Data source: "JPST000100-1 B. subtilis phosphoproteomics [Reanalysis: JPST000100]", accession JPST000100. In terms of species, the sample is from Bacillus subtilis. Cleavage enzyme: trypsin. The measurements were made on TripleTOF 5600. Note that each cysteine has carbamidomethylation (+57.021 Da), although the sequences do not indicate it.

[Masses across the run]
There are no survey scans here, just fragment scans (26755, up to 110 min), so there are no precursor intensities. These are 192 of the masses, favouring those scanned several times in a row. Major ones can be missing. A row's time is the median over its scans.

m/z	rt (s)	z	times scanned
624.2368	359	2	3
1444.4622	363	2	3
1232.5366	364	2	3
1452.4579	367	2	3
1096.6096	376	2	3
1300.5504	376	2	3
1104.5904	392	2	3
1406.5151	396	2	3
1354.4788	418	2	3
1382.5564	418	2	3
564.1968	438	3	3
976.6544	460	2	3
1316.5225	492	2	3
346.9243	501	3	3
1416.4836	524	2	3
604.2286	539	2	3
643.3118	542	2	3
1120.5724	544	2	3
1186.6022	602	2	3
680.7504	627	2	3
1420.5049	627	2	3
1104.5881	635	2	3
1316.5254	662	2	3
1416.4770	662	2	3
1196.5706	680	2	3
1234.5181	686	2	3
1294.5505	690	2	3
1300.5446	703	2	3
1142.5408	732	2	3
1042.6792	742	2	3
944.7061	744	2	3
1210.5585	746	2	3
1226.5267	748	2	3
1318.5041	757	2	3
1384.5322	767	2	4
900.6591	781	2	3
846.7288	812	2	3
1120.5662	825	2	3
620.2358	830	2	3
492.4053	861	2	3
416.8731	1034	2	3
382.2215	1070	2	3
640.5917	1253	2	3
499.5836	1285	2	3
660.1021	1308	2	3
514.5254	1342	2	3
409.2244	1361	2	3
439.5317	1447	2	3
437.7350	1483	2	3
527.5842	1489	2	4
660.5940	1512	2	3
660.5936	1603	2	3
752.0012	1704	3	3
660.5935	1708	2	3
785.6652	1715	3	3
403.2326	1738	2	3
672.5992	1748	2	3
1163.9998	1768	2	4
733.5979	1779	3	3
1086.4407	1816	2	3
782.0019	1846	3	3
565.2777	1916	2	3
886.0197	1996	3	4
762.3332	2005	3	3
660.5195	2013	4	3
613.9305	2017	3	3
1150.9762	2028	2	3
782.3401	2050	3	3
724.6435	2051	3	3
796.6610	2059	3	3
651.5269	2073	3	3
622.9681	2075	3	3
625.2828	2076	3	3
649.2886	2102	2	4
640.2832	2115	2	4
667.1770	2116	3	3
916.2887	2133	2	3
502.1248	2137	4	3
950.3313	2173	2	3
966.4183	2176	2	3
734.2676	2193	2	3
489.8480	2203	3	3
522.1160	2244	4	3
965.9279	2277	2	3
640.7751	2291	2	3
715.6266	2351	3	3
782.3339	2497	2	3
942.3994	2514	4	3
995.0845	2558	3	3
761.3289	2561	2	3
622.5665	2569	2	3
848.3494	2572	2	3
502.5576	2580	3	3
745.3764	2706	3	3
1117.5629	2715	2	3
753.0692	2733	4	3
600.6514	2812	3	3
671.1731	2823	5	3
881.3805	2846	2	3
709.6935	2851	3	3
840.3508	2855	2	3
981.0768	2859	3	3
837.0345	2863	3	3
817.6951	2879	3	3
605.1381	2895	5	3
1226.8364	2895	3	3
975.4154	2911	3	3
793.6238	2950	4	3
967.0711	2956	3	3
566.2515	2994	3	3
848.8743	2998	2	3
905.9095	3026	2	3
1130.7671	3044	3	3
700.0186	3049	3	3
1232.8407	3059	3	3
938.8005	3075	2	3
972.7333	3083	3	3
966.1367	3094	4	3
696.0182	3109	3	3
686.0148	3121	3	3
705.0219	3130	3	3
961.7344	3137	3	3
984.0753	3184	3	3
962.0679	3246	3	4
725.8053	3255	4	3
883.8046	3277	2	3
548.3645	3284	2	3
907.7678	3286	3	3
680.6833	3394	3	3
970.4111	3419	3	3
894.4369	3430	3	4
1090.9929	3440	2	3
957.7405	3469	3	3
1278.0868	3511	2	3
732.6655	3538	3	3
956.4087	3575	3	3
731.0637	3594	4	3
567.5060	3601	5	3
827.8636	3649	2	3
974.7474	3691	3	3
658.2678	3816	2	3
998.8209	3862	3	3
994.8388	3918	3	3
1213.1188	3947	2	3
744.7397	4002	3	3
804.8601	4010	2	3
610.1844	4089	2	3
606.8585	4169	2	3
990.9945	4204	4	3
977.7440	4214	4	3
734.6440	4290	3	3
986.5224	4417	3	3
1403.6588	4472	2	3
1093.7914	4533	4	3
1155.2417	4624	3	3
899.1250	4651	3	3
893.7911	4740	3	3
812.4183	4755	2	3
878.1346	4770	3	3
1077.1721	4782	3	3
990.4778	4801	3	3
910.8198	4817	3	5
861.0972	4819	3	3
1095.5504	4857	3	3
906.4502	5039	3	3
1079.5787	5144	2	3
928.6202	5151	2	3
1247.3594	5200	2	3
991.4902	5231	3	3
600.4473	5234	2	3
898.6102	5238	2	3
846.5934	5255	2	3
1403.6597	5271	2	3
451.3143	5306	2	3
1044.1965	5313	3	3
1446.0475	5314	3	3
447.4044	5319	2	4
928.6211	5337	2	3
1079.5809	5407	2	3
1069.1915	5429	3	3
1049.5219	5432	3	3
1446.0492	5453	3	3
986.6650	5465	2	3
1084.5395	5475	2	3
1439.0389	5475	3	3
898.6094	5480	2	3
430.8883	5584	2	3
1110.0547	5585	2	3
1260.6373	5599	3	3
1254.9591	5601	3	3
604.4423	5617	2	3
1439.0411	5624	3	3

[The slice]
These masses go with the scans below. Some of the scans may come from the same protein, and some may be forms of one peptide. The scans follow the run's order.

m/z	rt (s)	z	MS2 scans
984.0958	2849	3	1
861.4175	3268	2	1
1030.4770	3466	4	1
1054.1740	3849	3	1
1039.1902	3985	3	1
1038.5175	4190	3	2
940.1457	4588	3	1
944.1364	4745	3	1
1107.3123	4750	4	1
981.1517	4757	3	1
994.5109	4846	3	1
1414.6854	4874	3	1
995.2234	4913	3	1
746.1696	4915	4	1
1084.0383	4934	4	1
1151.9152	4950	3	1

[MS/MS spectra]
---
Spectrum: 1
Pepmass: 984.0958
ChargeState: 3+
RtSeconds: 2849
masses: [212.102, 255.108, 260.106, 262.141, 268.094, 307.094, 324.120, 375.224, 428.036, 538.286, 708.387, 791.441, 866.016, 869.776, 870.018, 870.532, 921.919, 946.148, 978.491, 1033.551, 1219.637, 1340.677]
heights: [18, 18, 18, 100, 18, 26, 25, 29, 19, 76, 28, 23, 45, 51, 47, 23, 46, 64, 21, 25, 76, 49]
Hits: unidentified

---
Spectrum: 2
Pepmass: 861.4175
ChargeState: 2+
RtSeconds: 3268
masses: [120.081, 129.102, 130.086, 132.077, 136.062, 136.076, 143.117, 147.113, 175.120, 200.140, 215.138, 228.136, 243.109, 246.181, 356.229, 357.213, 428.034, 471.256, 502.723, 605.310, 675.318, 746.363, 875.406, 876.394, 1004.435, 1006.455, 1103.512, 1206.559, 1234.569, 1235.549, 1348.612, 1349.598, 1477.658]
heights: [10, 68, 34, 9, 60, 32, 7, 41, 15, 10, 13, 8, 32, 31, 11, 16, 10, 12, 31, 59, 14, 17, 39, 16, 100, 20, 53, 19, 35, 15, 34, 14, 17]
Hits:
* RQENFAEEVMNQVK (confidence 0.99)
Annotation: 1004.435 (b8) | 129.102 (y1-H2O) | 1103.512 (b9) | 147.113 (y1) | 875.406 (b7) | 1234.569 (b10) | 130.086 (y1-NH3) | 1348.612 (b11) | 243.109 (internal NQ) | 502.723 (b8^2) | 246.181 (y2) | 1206.559 (a10) | 746.363 (b6) | 357.213 (y3-NH3) | 675.318 (b5) | 471.256 (y4-NH3) | 356.229 (y3-H2O) | 200.140 (internal QV-CO) | 120.081 (imm(F)) | 228.136 (internal QV)

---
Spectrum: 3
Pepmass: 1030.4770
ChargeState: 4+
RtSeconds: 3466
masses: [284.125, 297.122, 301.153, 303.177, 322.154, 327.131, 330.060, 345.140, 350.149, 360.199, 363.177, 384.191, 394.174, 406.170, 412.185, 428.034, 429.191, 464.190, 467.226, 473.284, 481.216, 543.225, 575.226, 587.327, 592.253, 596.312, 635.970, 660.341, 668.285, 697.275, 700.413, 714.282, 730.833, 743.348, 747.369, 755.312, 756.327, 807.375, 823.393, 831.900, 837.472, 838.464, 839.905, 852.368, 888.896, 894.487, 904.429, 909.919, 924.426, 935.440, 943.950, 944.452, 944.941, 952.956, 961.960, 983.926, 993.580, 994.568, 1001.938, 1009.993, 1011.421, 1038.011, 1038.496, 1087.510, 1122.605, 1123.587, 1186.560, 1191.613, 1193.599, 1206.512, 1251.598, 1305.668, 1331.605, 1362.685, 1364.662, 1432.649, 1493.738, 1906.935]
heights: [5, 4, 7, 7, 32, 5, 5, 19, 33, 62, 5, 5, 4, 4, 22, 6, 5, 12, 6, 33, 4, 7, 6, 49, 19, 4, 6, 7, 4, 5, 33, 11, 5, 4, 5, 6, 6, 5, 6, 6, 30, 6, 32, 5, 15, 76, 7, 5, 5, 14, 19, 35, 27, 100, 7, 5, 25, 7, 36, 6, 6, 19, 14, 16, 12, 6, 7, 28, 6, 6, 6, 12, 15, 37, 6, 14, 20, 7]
Hits:
* YWNQYPHQTLTASGEAVGLPEGQMGNS[Phospho]EVGHLNIGAGR (confidence 0.99)
Annotation: 952.956 (y19-H3PO4^2) | 894.487 (y9) | 360.199 (y4) | 587.327 (y6) | 1362.685 (y14-H3PO4) | 1001.938 (y19^2) | 700.413 (y7) | 350.149 (b2) | 473.284 (y5) | 322.154 (a2) | 839.905 (y17-H3PO4^2) | 837.472 (y8) | 1191.613 (y12-H3PO4) | 412.185 (internal PEGQ) | 1493.738 (y15-H3PO4) | 345.140 (internal ASGE) | 592.253 (b4) | 1038.011 (y21-H3PO4^2) | 1331.605 (b10) | 888.896 (b15^2) | 1432.649 (b11) | 1305.668 (y13-H3PO4) | 464.190 (b3) | 1122.605 (y11) | 303.177 (y3) | 543.225 (internal PEGQM) | 904.429 (y18-H3PO4^2) | 575.226 (b4-NH3) | 755.312 (b5) | 852.368 (b6) | 363.177 (internal PHQ) | 924.426 (b16^2) | 730.833 (y14^2) | 284.125 (internal PEG) | 429.191 (internal WNQ) | 747.369 (y15-H3PO4^2) | 743.348 (b12-H2O^2) | 596.312 (y12-H3PO4^2) | 406.170 (internal NQY)

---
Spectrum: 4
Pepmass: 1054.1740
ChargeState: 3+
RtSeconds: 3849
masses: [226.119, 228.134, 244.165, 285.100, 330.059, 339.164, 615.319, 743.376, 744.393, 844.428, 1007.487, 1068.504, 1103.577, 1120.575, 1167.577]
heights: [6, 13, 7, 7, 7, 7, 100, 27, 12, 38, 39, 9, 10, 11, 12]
Hits:
* HM[Oxidation]LLAASQEAVSYGANTFMIYTGAPQNTR selected as M+2 (confidence 0.80)
* HM[Oxidation]LLAASQEAVSYGAN[Deamidated]TFMIYTGAPQNTR selected as M+1 (confidence 0.10)
Deamidation and a 13C precursor both add about 1 Da.
Annotation for the first candidate: 615.319 (y5) | 1007.487 (y9) | 844.428 (y8) | 743.376 (y7) | 1167.577 (b11) | 1120.575 (y10) | 1103.577 (b11-CH4SO) | 1068.504 (b10) | 285.100 (b2) | 226.119 (internal PQ)

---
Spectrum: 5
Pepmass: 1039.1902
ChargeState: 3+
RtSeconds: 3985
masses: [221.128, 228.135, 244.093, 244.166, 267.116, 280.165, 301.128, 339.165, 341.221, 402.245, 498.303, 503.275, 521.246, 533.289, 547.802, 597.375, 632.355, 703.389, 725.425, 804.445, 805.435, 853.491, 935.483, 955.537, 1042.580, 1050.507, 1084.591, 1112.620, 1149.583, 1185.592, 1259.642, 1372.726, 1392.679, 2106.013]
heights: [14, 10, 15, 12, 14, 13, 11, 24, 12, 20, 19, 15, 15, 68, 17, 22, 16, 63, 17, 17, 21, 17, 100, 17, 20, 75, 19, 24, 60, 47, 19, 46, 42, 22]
Hits:
* RLVEVQQTSAM[Oxidation]LTTFNEVDMTAVMNLR selected as M+2 (confidence 0.99)
Annotation: 935.483 (y8) | 1050.507 (y9) | 533.289 (y4) | 703.389 (y6) | 1149.583 (y10) | 1372.726 (b12) | 1392.679 (y12) | 1112.620 (b10) | 597.375 (b5) | 402.245 (y3) | 498.303 (b4) | 1259.642 (b11) | 725.425 (b6) | 804.445 (y7) | 853.491 (b7) | 547.802 (b10-H2O^2) | 632.355 (y5) | 244.093 (internal NE) | 228.135 (internal VQ)

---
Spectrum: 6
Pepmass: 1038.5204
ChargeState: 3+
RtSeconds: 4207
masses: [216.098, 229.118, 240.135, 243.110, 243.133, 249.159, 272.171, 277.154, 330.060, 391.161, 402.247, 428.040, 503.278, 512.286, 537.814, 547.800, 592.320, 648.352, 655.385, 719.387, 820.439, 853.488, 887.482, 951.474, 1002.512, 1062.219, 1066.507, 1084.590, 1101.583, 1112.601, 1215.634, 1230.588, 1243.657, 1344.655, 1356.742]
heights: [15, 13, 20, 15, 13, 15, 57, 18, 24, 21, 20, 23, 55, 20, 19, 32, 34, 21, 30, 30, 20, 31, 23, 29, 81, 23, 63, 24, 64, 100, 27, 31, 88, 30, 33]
Hits:
* RLVEVQQTSAMLTTFNEVDMTAVM[Oxidation]NLR (confidence 0.90)
Annotation: 1112.601 (b10) | 1243.657 (b11) | 1002.512 (y9-CH4SO) | 1101.583 (y10-CH4SO) | 1066.507 (y9) | 1356.742 (b12) | 547.800 (b10-H2O^2) | 853.488 (b7) | 719.387 (y6) | 1344.655 (y12-CH4SO) | 951.474 (y8) | 887.482 (y8-CH4SO) | 648.352 (y5) | 391.161 (internal FNE) | 820.439 (y7) | 512.286 (b9-H2O^2) | 402.247 (y3) | 229.118 (internal VE)

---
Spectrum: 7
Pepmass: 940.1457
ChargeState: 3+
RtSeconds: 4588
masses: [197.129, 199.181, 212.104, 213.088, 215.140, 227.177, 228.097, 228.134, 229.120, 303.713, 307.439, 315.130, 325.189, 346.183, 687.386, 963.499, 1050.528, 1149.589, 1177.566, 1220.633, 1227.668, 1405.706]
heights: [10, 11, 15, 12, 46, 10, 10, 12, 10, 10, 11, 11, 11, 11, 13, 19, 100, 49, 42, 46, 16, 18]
Hits: unassigned
A peptide near this m/z would explain some peaks: TLEEGQAVSFEIVEGNR, charge 2, m/z 939.47; its peaks: 215.140 (b2) | 346.183 (y3) | 1050.528 (y9) | 1149.589 (y10) | 1220.633 (y11) | 1405.706 (y13)

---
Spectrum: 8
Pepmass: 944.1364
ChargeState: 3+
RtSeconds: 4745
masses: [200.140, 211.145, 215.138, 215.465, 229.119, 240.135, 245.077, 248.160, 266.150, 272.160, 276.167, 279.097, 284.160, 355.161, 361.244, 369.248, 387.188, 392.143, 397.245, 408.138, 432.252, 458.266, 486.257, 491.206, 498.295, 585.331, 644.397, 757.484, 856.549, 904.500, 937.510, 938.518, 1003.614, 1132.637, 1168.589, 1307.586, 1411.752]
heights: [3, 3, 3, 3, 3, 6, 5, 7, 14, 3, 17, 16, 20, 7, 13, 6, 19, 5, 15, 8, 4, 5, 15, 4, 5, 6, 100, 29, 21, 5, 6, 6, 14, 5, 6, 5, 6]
Hits:
* SALDVVDDSYANGIYDEFVIPSVITK (confidence 0.90)
Annotation: 644.397 (y6) | 757.484 (y7) | 856.549 (y8) | 284.160 (internal PSV) | 387.188 (b4) | 279.097 (internal YD) | 486.257 (b5) | 397.245 (internal VIPS) | 1003.614 (y9) | 266.150 (internal PSV-H2O) | 361.244 (y3) | 408.138 (internal YDE) | 248.160 (y2) | 585.331 (b6) | 1307.586 (b13) | 245.077 (internal DE) | 498.295 (internal PSVIT) | 392.143 (internal DEF) | 215.138 (internal IT) | 272.160 (b3) | 211.145 (internal IP) | 229.119 (internal LD)

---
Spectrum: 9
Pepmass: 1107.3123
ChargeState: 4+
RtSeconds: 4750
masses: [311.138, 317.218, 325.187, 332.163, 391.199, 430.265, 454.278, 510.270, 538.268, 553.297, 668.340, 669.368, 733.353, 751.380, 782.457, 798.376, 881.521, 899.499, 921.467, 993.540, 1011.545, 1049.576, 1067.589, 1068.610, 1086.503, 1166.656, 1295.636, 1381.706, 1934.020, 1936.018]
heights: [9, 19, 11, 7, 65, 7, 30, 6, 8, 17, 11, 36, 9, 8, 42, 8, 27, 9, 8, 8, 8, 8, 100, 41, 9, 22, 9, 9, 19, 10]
Hits:
* NLYFVCLTHFSETVDGYVAFKPINLDNTVGEVLSQHGLK selected as M+1 (confidence 0.85)
* anything else (confidence 0.15)
Annotation: 1067.589 (y10) | 391.199 (b3) | 782.457 (y7) | 669.368 (y6) | 454.278 (y4) | 881.521 (y8) | 1166.656 (y11) | 1934.020 (y18) | 317.218 (y3) | 553.297 (internal PINLD) | 325.187 (internal PIN) | 311.138 (internal YF) | 1295.636 (b10) | 993.540 (y9-NH3) | 1049.576 (y10-H2O) | 538.268 (b4) | 510.270 (a4)

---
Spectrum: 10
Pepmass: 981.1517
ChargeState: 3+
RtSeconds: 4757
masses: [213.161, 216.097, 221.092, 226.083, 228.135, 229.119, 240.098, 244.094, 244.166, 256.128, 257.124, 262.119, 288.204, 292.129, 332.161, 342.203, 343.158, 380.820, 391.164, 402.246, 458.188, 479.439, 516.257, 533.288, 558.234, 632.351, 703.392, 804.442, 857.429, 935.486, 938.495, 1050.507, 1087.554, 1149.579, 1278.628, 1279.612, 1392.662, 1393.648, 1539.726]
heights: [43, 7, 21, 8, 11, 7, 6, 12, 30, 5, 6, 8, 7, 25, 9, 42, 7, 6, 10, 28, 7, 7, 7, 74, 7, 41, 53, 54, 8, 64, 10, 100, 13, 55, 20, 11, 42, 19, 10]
Hits:
* LVEVQQTSAMLTTFNEVDMTAVMNLR (confidence 0.99)
Annotation: 1050.507 (y9) | 533.288 (y4) | 935.486 (y8) | 1149.579 (y10) | 804.442 (y7) | 703.392 (y6) | 213.161 (b2) | 1392.662 (y12) | 342.203 (b3) | 632.351 (y5) | 402.246 (y3) | 1278.628 (y11) | 1087.554 (b10) | 244.094 (internal NE) | 228.135 (internal VQ) | 1539.726 (y13) | 391.164 (internal FNE) | 938.495 (b9-H2O) | 262.119 (internal FN) | 226.083 (internal NE-H2O) | 229.119 (internal VE) | 458.188 (internal NEVD) | 288.204 (y2) | 216.097 (internal NE-CO) | 516.257 (y4-NH3) | 257.124 (internal QQ)

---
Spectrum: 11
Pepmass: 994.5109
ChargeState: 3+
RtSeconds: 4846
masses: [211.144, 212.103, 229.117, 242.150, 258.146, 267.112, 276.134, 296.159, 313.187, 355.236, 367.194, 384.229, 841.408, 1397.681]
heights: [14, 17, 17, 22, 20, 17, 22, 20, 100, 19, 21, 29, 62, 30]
Hits:
* ALQALFQIDVSDIAVNEAIEHALDEEK (confidence 0.60)
* anything else (confidence 0.40)
Annotation: 313.187 (b3) | 841.408 (y7) | 1397.681 (y12) | 384.229 (b4) | 276.134 (internal FQ) | 242.150 (internal LQ) | 367.194 (b4-NH3) | 296.159 (b3-NH3) | 258.146 (y2-H2O) | 229.117 (internal ID)

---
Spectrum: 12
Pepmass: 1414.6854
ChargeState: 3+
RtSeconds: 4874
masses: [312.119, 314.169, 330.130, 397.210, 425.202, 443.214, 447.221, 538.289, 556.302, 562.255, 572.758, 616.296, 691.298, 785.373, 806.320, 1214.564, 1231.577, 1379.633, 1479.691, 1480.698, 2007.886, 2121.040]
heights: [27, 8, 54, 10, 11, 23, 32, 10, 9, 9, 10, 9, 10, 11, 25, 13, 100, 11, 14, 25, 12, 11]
Hits:
* EEALLAEASEVLGSSSNTFSVLNNADITFPSIKDEDGNEK selected as M+1 (confidence 0.50)
* anything else (confidence 0.50)
Annotation: 1231.577 (y11) | 330.130 (b3) | 447.221 (y4) | 312.119 (b3-H2O) | 806.320 (y7) | 1480.698 (y13+i) | 443.214 (b4) | 1479.691 (y13) | 1214.564 (y11-NH3) | 425.202 (b4-H2O) | 538.289 (b5-H2O) | 691.298 (y6) | 562.255 (y5) | 556.302 (b5) | 616.296 (y11^2) | 314.169 (internal EAL)

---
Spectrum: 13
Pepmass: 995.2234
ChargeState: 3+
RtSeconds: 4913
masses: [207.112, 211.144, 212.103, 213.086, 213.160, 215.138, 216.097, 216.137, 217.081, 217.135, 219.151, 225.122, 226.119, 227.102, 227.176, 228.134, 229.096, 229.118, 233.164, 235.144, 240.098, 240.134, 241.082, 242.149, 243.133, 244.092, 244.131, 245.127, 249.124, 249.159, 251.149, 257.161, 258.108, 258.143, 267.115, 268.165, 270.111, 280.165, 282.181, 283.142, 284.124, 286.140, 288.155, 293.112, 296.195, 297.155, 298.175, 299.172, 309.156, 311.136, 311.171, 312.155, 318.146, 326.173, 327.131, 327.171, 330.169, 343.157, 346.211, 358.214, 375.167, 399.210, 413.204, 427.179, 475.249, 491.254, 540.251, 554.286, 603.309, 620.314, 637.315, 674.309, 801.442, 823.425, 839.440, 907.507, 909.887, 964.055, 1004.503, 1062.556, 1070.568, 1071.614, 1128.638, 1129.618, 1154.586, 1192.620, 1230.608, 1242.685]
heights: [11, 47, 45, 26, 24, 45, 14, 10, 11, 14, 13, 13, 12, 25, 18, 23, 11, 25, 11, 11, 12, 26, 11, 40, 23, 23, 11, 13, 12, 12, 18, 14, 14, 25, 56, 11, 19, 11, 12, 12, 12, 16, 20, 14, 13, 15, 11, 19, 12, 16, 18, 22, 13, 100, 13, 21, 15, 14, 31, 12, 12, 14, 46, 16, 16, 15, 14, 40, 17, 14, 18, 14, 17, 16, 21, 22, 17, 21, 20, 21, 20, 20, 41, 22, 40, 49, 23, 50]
Hits:
* TVSPLDIDTIIASVEKTGRAIVVQEAQK selected as M+2 (confidence 0.90)
Annotation: 1242.685 (y23^2) | 1128.638 (y21^2) | 346.211 (y3) | 258.143 (y2-NH3) | 907.507 (y17^2) | 964.055 (y18^2) | 288.155 (b3) | 603.309 (y5) | 801.442 (y7) | 823.425 (b8-H2O) | 475.249 (y4) | 257.161 (y2-H2O)

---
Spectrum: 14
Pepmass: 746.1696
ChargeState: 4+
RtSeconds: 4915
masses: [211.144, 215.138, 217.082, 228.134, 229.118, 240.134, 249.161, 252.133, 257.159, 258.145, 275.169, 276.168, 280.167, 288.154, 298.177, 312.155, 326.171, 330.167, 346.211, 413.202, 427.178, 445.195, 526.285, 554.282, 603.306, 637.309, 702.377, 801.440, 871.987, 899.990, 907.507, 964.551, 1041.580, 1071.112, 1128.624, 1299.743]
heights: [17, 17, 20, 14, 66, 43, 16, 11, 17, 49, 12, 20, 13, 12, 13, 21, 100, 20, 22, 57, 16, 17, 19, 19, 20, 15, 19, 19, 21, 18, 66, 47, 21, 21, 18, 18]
Hits:
* TVSPLDIDTIIASVEKTGRAIVVQEAQK (confidence 0.90)
Annotation: 326.171 (internal PLD) | 907.507 (y17^2) | 413.202 (internal SPLD) | 258.145 (y2-NH3) | 346.211 (y3) | 1071.112 (y20^2) | 871.987 (y16^2) | 312.155 (internal IDT-H2O) | 603.306 (y5) | 330.167 (internal IDT) | 702.377 (y6) | 554.282 (internal PLDID) | 801.440 (y7) | 1299.743 (y12) | 1128.624 (y21^2) | 257.159 (y2-H2O) | 298.177 (internal SPL) | 275.169 (y2) | 288.154 (b3)

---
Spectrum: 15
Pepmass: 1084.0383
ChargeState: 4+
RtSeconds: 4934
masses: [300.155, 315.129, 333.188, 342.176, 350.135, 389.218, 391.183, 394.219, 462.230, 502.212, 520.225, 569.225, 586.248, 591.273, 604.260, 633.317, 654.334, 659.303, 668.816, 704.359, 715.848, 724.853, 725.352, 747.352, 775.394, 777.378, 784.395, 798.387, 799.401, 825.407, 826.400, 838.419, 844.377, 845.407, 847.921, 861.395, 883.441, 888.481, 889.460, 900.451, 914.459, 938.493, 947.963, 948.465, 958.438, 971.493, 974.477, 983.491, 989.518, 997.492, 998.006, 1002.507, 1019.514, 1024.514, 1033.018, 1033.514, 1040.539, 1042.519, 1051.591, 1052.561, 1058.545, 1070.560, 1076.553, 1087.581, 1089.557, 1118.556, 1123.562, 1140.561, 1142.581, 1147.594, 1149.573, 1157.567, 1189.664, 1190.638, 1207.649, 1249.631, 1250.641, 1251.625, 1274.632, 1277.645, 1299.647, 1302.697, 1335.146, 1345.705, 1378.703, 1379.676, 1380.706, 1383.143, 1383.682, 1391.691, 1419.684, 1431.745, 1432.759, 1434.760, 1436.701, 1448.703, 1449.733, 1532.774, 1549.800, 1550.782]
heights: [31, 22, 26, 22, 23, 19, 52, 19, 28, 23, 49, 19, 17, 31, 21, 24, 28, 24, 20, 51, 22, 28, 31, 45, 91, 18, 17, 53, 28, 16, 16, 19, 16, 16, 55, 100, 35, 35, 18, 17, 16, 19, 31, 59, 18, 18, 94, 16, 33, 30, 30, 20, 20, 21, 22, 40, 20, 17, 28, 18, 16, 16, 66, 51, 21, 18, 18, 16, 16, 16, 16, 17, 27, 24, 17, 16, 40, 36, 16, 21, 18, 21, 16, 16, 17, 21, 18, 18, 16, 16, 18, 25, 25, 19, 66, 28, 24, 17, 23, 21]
Hits:
* KHQPYPYGNYSIFVAEVASTTNEALLGEYLLNNLEDEK selected as M+3 (confidence 0.70)
* KHQPYPYGNYSIFVAEVASTTN[Deamidated]EALLGEYLLNNLEDEK selected as M+2 (confidence 0.25)
Deamidation and a 13C precursor both add about 1 Da.
Annotation for the first candidate: 861.395 (y7) | 974.477 (y8) | 775.394 (y13^2) | 1436.701 (y12) | 948.465 (b16^2+i) | 847.921 (b14^2) | 798.387 (b13^2) | 391.183 (y3) | 1087.581 (y9) | 520.225 (y4) | 747.352 (y6) | 1033.514 (b18^2+i) | 1250.641 (y10) | 883.441 (b15^2) | 947.963 (b16^2) | 300.155 (internal VAE) | 725.352 (b12^2+i) | 997.492 (b17^2) | 724.853 (b12^2) | 654.334 (b5) | 1448.703 (b12) | 633.317 (y5) | 659.303 (b11-H2O^2) | 1549.800 (y13) | 350.135 (internal GEY) | 502.212 (y4-H2O) | 715.848 (b12-H2O^2) | 315.129 (internal NEA) | 342.176 (internal LNN) | 1033.018 (b18^2) | 1379.676 (y11) | 1024.514 (b18-NH3^2) | 394.219 (b3) | 971.493 (b8) | 1419.684 (y12-NH3) | 1118.556 (b20-NH3^2) | 1532.774 (y13-NH3) | 1274.632 (y23-NH3^2) | 844.377 (y7-NH3) | 914.459 (b7)

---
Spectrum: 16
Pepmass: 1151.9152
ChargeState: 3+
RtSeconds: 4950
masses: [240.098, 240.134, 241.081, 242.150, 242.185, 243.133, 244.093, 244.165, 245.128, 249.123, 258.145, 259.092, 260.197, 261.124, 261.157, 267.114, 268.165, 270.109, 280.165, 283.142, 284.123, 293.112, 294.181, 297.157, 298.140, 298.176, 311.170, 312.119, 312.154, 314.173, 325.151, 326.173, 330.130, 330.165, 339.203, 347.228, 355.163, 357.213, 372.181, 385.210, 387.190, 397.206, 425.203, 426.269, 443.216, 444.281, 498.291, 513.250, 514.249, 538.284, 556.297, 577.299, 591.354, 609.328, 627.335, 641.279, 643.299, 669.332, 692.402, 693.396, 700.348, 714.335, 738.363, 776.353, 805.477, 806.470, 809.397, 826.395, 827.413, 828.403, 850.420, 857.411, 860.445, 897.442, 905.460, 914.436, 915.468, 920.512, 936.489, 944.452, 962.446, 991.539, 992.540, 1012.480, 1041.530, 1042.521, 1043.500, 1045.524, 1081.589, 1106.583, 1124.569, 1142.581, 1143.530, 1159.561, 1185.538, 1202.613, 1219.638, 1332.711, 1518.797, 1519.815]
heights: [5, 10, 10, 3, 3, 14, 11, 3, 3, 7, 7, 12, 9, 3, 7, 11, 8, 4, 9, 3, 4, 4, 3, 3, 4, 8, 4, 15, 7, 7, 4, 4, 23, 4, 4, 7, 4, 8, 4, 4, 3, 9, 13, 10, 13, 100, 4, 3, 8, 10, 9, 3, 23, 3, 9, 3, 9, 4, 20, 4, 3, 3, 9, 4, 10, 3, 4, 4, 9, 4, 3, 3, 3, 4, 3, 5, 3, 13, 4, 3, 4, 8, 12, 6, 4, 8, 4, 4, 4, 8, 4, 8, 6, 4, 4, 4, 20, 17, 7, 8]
Hits:
* EEALLAEASEVLGSSSNTFSVLNNADITFPSIK (confidence 0.99)
Annotation: 444.281 (y4) | 330.130 (b3) | 591.354 (y5) | 1219.638 (y11) | 692.402 (y6) | 1332.711 (y12) | 312.119 (b3-H2O) | 920.512 (y8) | 425.203 (b4-H2O) | 443.216 (b4) | 259.092 (b2) | 805.477 (y7) | 240.134 (internal LGS-H2O) | 426.269 (y4-H2O) | 241.081 (b2-H2O) | 538.284 (b5-H2O) | 627.335 (b6) | 556.297 (b5) | 280.165 (internal PSI-H2O) | 738.363 (b7-H2O) | 260.197 (y2) | 827.413 (b8) | 298.176 (internal PSI) | 357.213 (internal VLGS) | 991.539 (y9) | 347.228 (y3) | 258.145 (internal LGS) | 249.123 (internal TF) | 314.173 (internal EAL) | 1518.797 (y14) | 312.154 (internal DIT-H2O) | 914.436 (b9) | 385.210 (internal LAEA) | 1202.613 (y11-NH3) | 1043.500 (b10) | 1124.569 (b11-H2O) | 809.397 (b8-H2O) | 330.165 (internal DIT) | 609.328 (b6-H2O) | 242.185 (y2-H2O) | 245.128 (internal FP) | 387.190 (internal ASEV)

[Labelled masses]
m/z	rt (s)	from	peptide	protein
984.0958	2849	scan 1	unknown	-
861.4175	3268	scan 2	RQENFAEEVMNQVK	tsf
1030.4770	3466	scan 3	YWNQYPHQTLTASGEAVGLPEGQMGNS[Phospho]EVGHLNIGAGR	gpmI
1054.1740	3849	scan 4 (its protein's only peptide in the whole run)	HM[Oxidation]LLAASQEAVSYGANTFMIYTGAPQNTR selected as M+2 (uncertain)	nfo (rests on one peptide)
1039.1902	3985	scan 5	RLVEVQQTSAM[Oxidation]LTTFNEVDMTAVMNLR selected as M+2	odhB
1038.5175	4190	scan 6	RLVEVQQTSAMLTTFNEVDMTAVM[Oxidation]NLR	odhB
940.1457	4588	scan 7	unknown	-
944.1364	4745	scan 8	SALDVVDDSYANGIYDEFVIPSVITK	gpmI
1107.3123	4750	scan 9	NLYFVCLTHFSETVDGYVAFKPINLDNTVGEVLSQHGLK selected as M+1	gpmI
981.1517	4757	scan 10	LVEVQQTSAMLTTFNEVDMTAVMNLR	odhB
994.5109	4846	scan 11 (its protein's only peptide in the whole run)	ALQALFQIDVSDIAVNEAIEHALDEEK (uncertain)	nusB, if the peptide is right (rests on one peptide)
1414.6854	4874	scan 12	EEALLAEASEVLGSSSNTFSVLNNADITFPSIKDEDGNEK selected as M+1 (uncertain)	pepF, if the peptide is right
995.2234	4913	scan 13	TVSPLDIDTIIASVEKTGRAIVVQEAQK selected as M+2	pdhB
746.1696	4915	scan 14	TVSPLDIDTIIASVEKTGRAIVVQEAQK	pdhB
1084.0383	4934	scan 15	KHQPYPYGNYSIFVAEVASTTNEALLGEYLLNNLEDEK selected as M+3 (uncertain)	pepF
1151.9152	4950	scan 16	EEALLAEASEVLGSSSNTFSVLNNADITFPSIK	pepF

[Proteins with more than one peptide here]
- Scans 3, 8 and 9: 3 peptides of 2,3-bisphosphoglycerate-independent phosphoglycerate mutase (gpmI, P39773). These scans cover residues 36-73, 215-240 and 289-327 of its 511 residues.
- Scans 5, 6 and 10: 2 peptides of Dihydrolipoyllysine-residue succinyltransferase component of 2-oxoglutarate dehydrogenase complex (odhB, P16263). These scans cover residues 202-228 of its 417 residues.
- Scans 15 and 16: 2 peptides of Oligopeptidase PepF (pepF, O31605). These scans cover residues 222-254 and 469-506 of its 670 residues. Scan 12 may belong here too.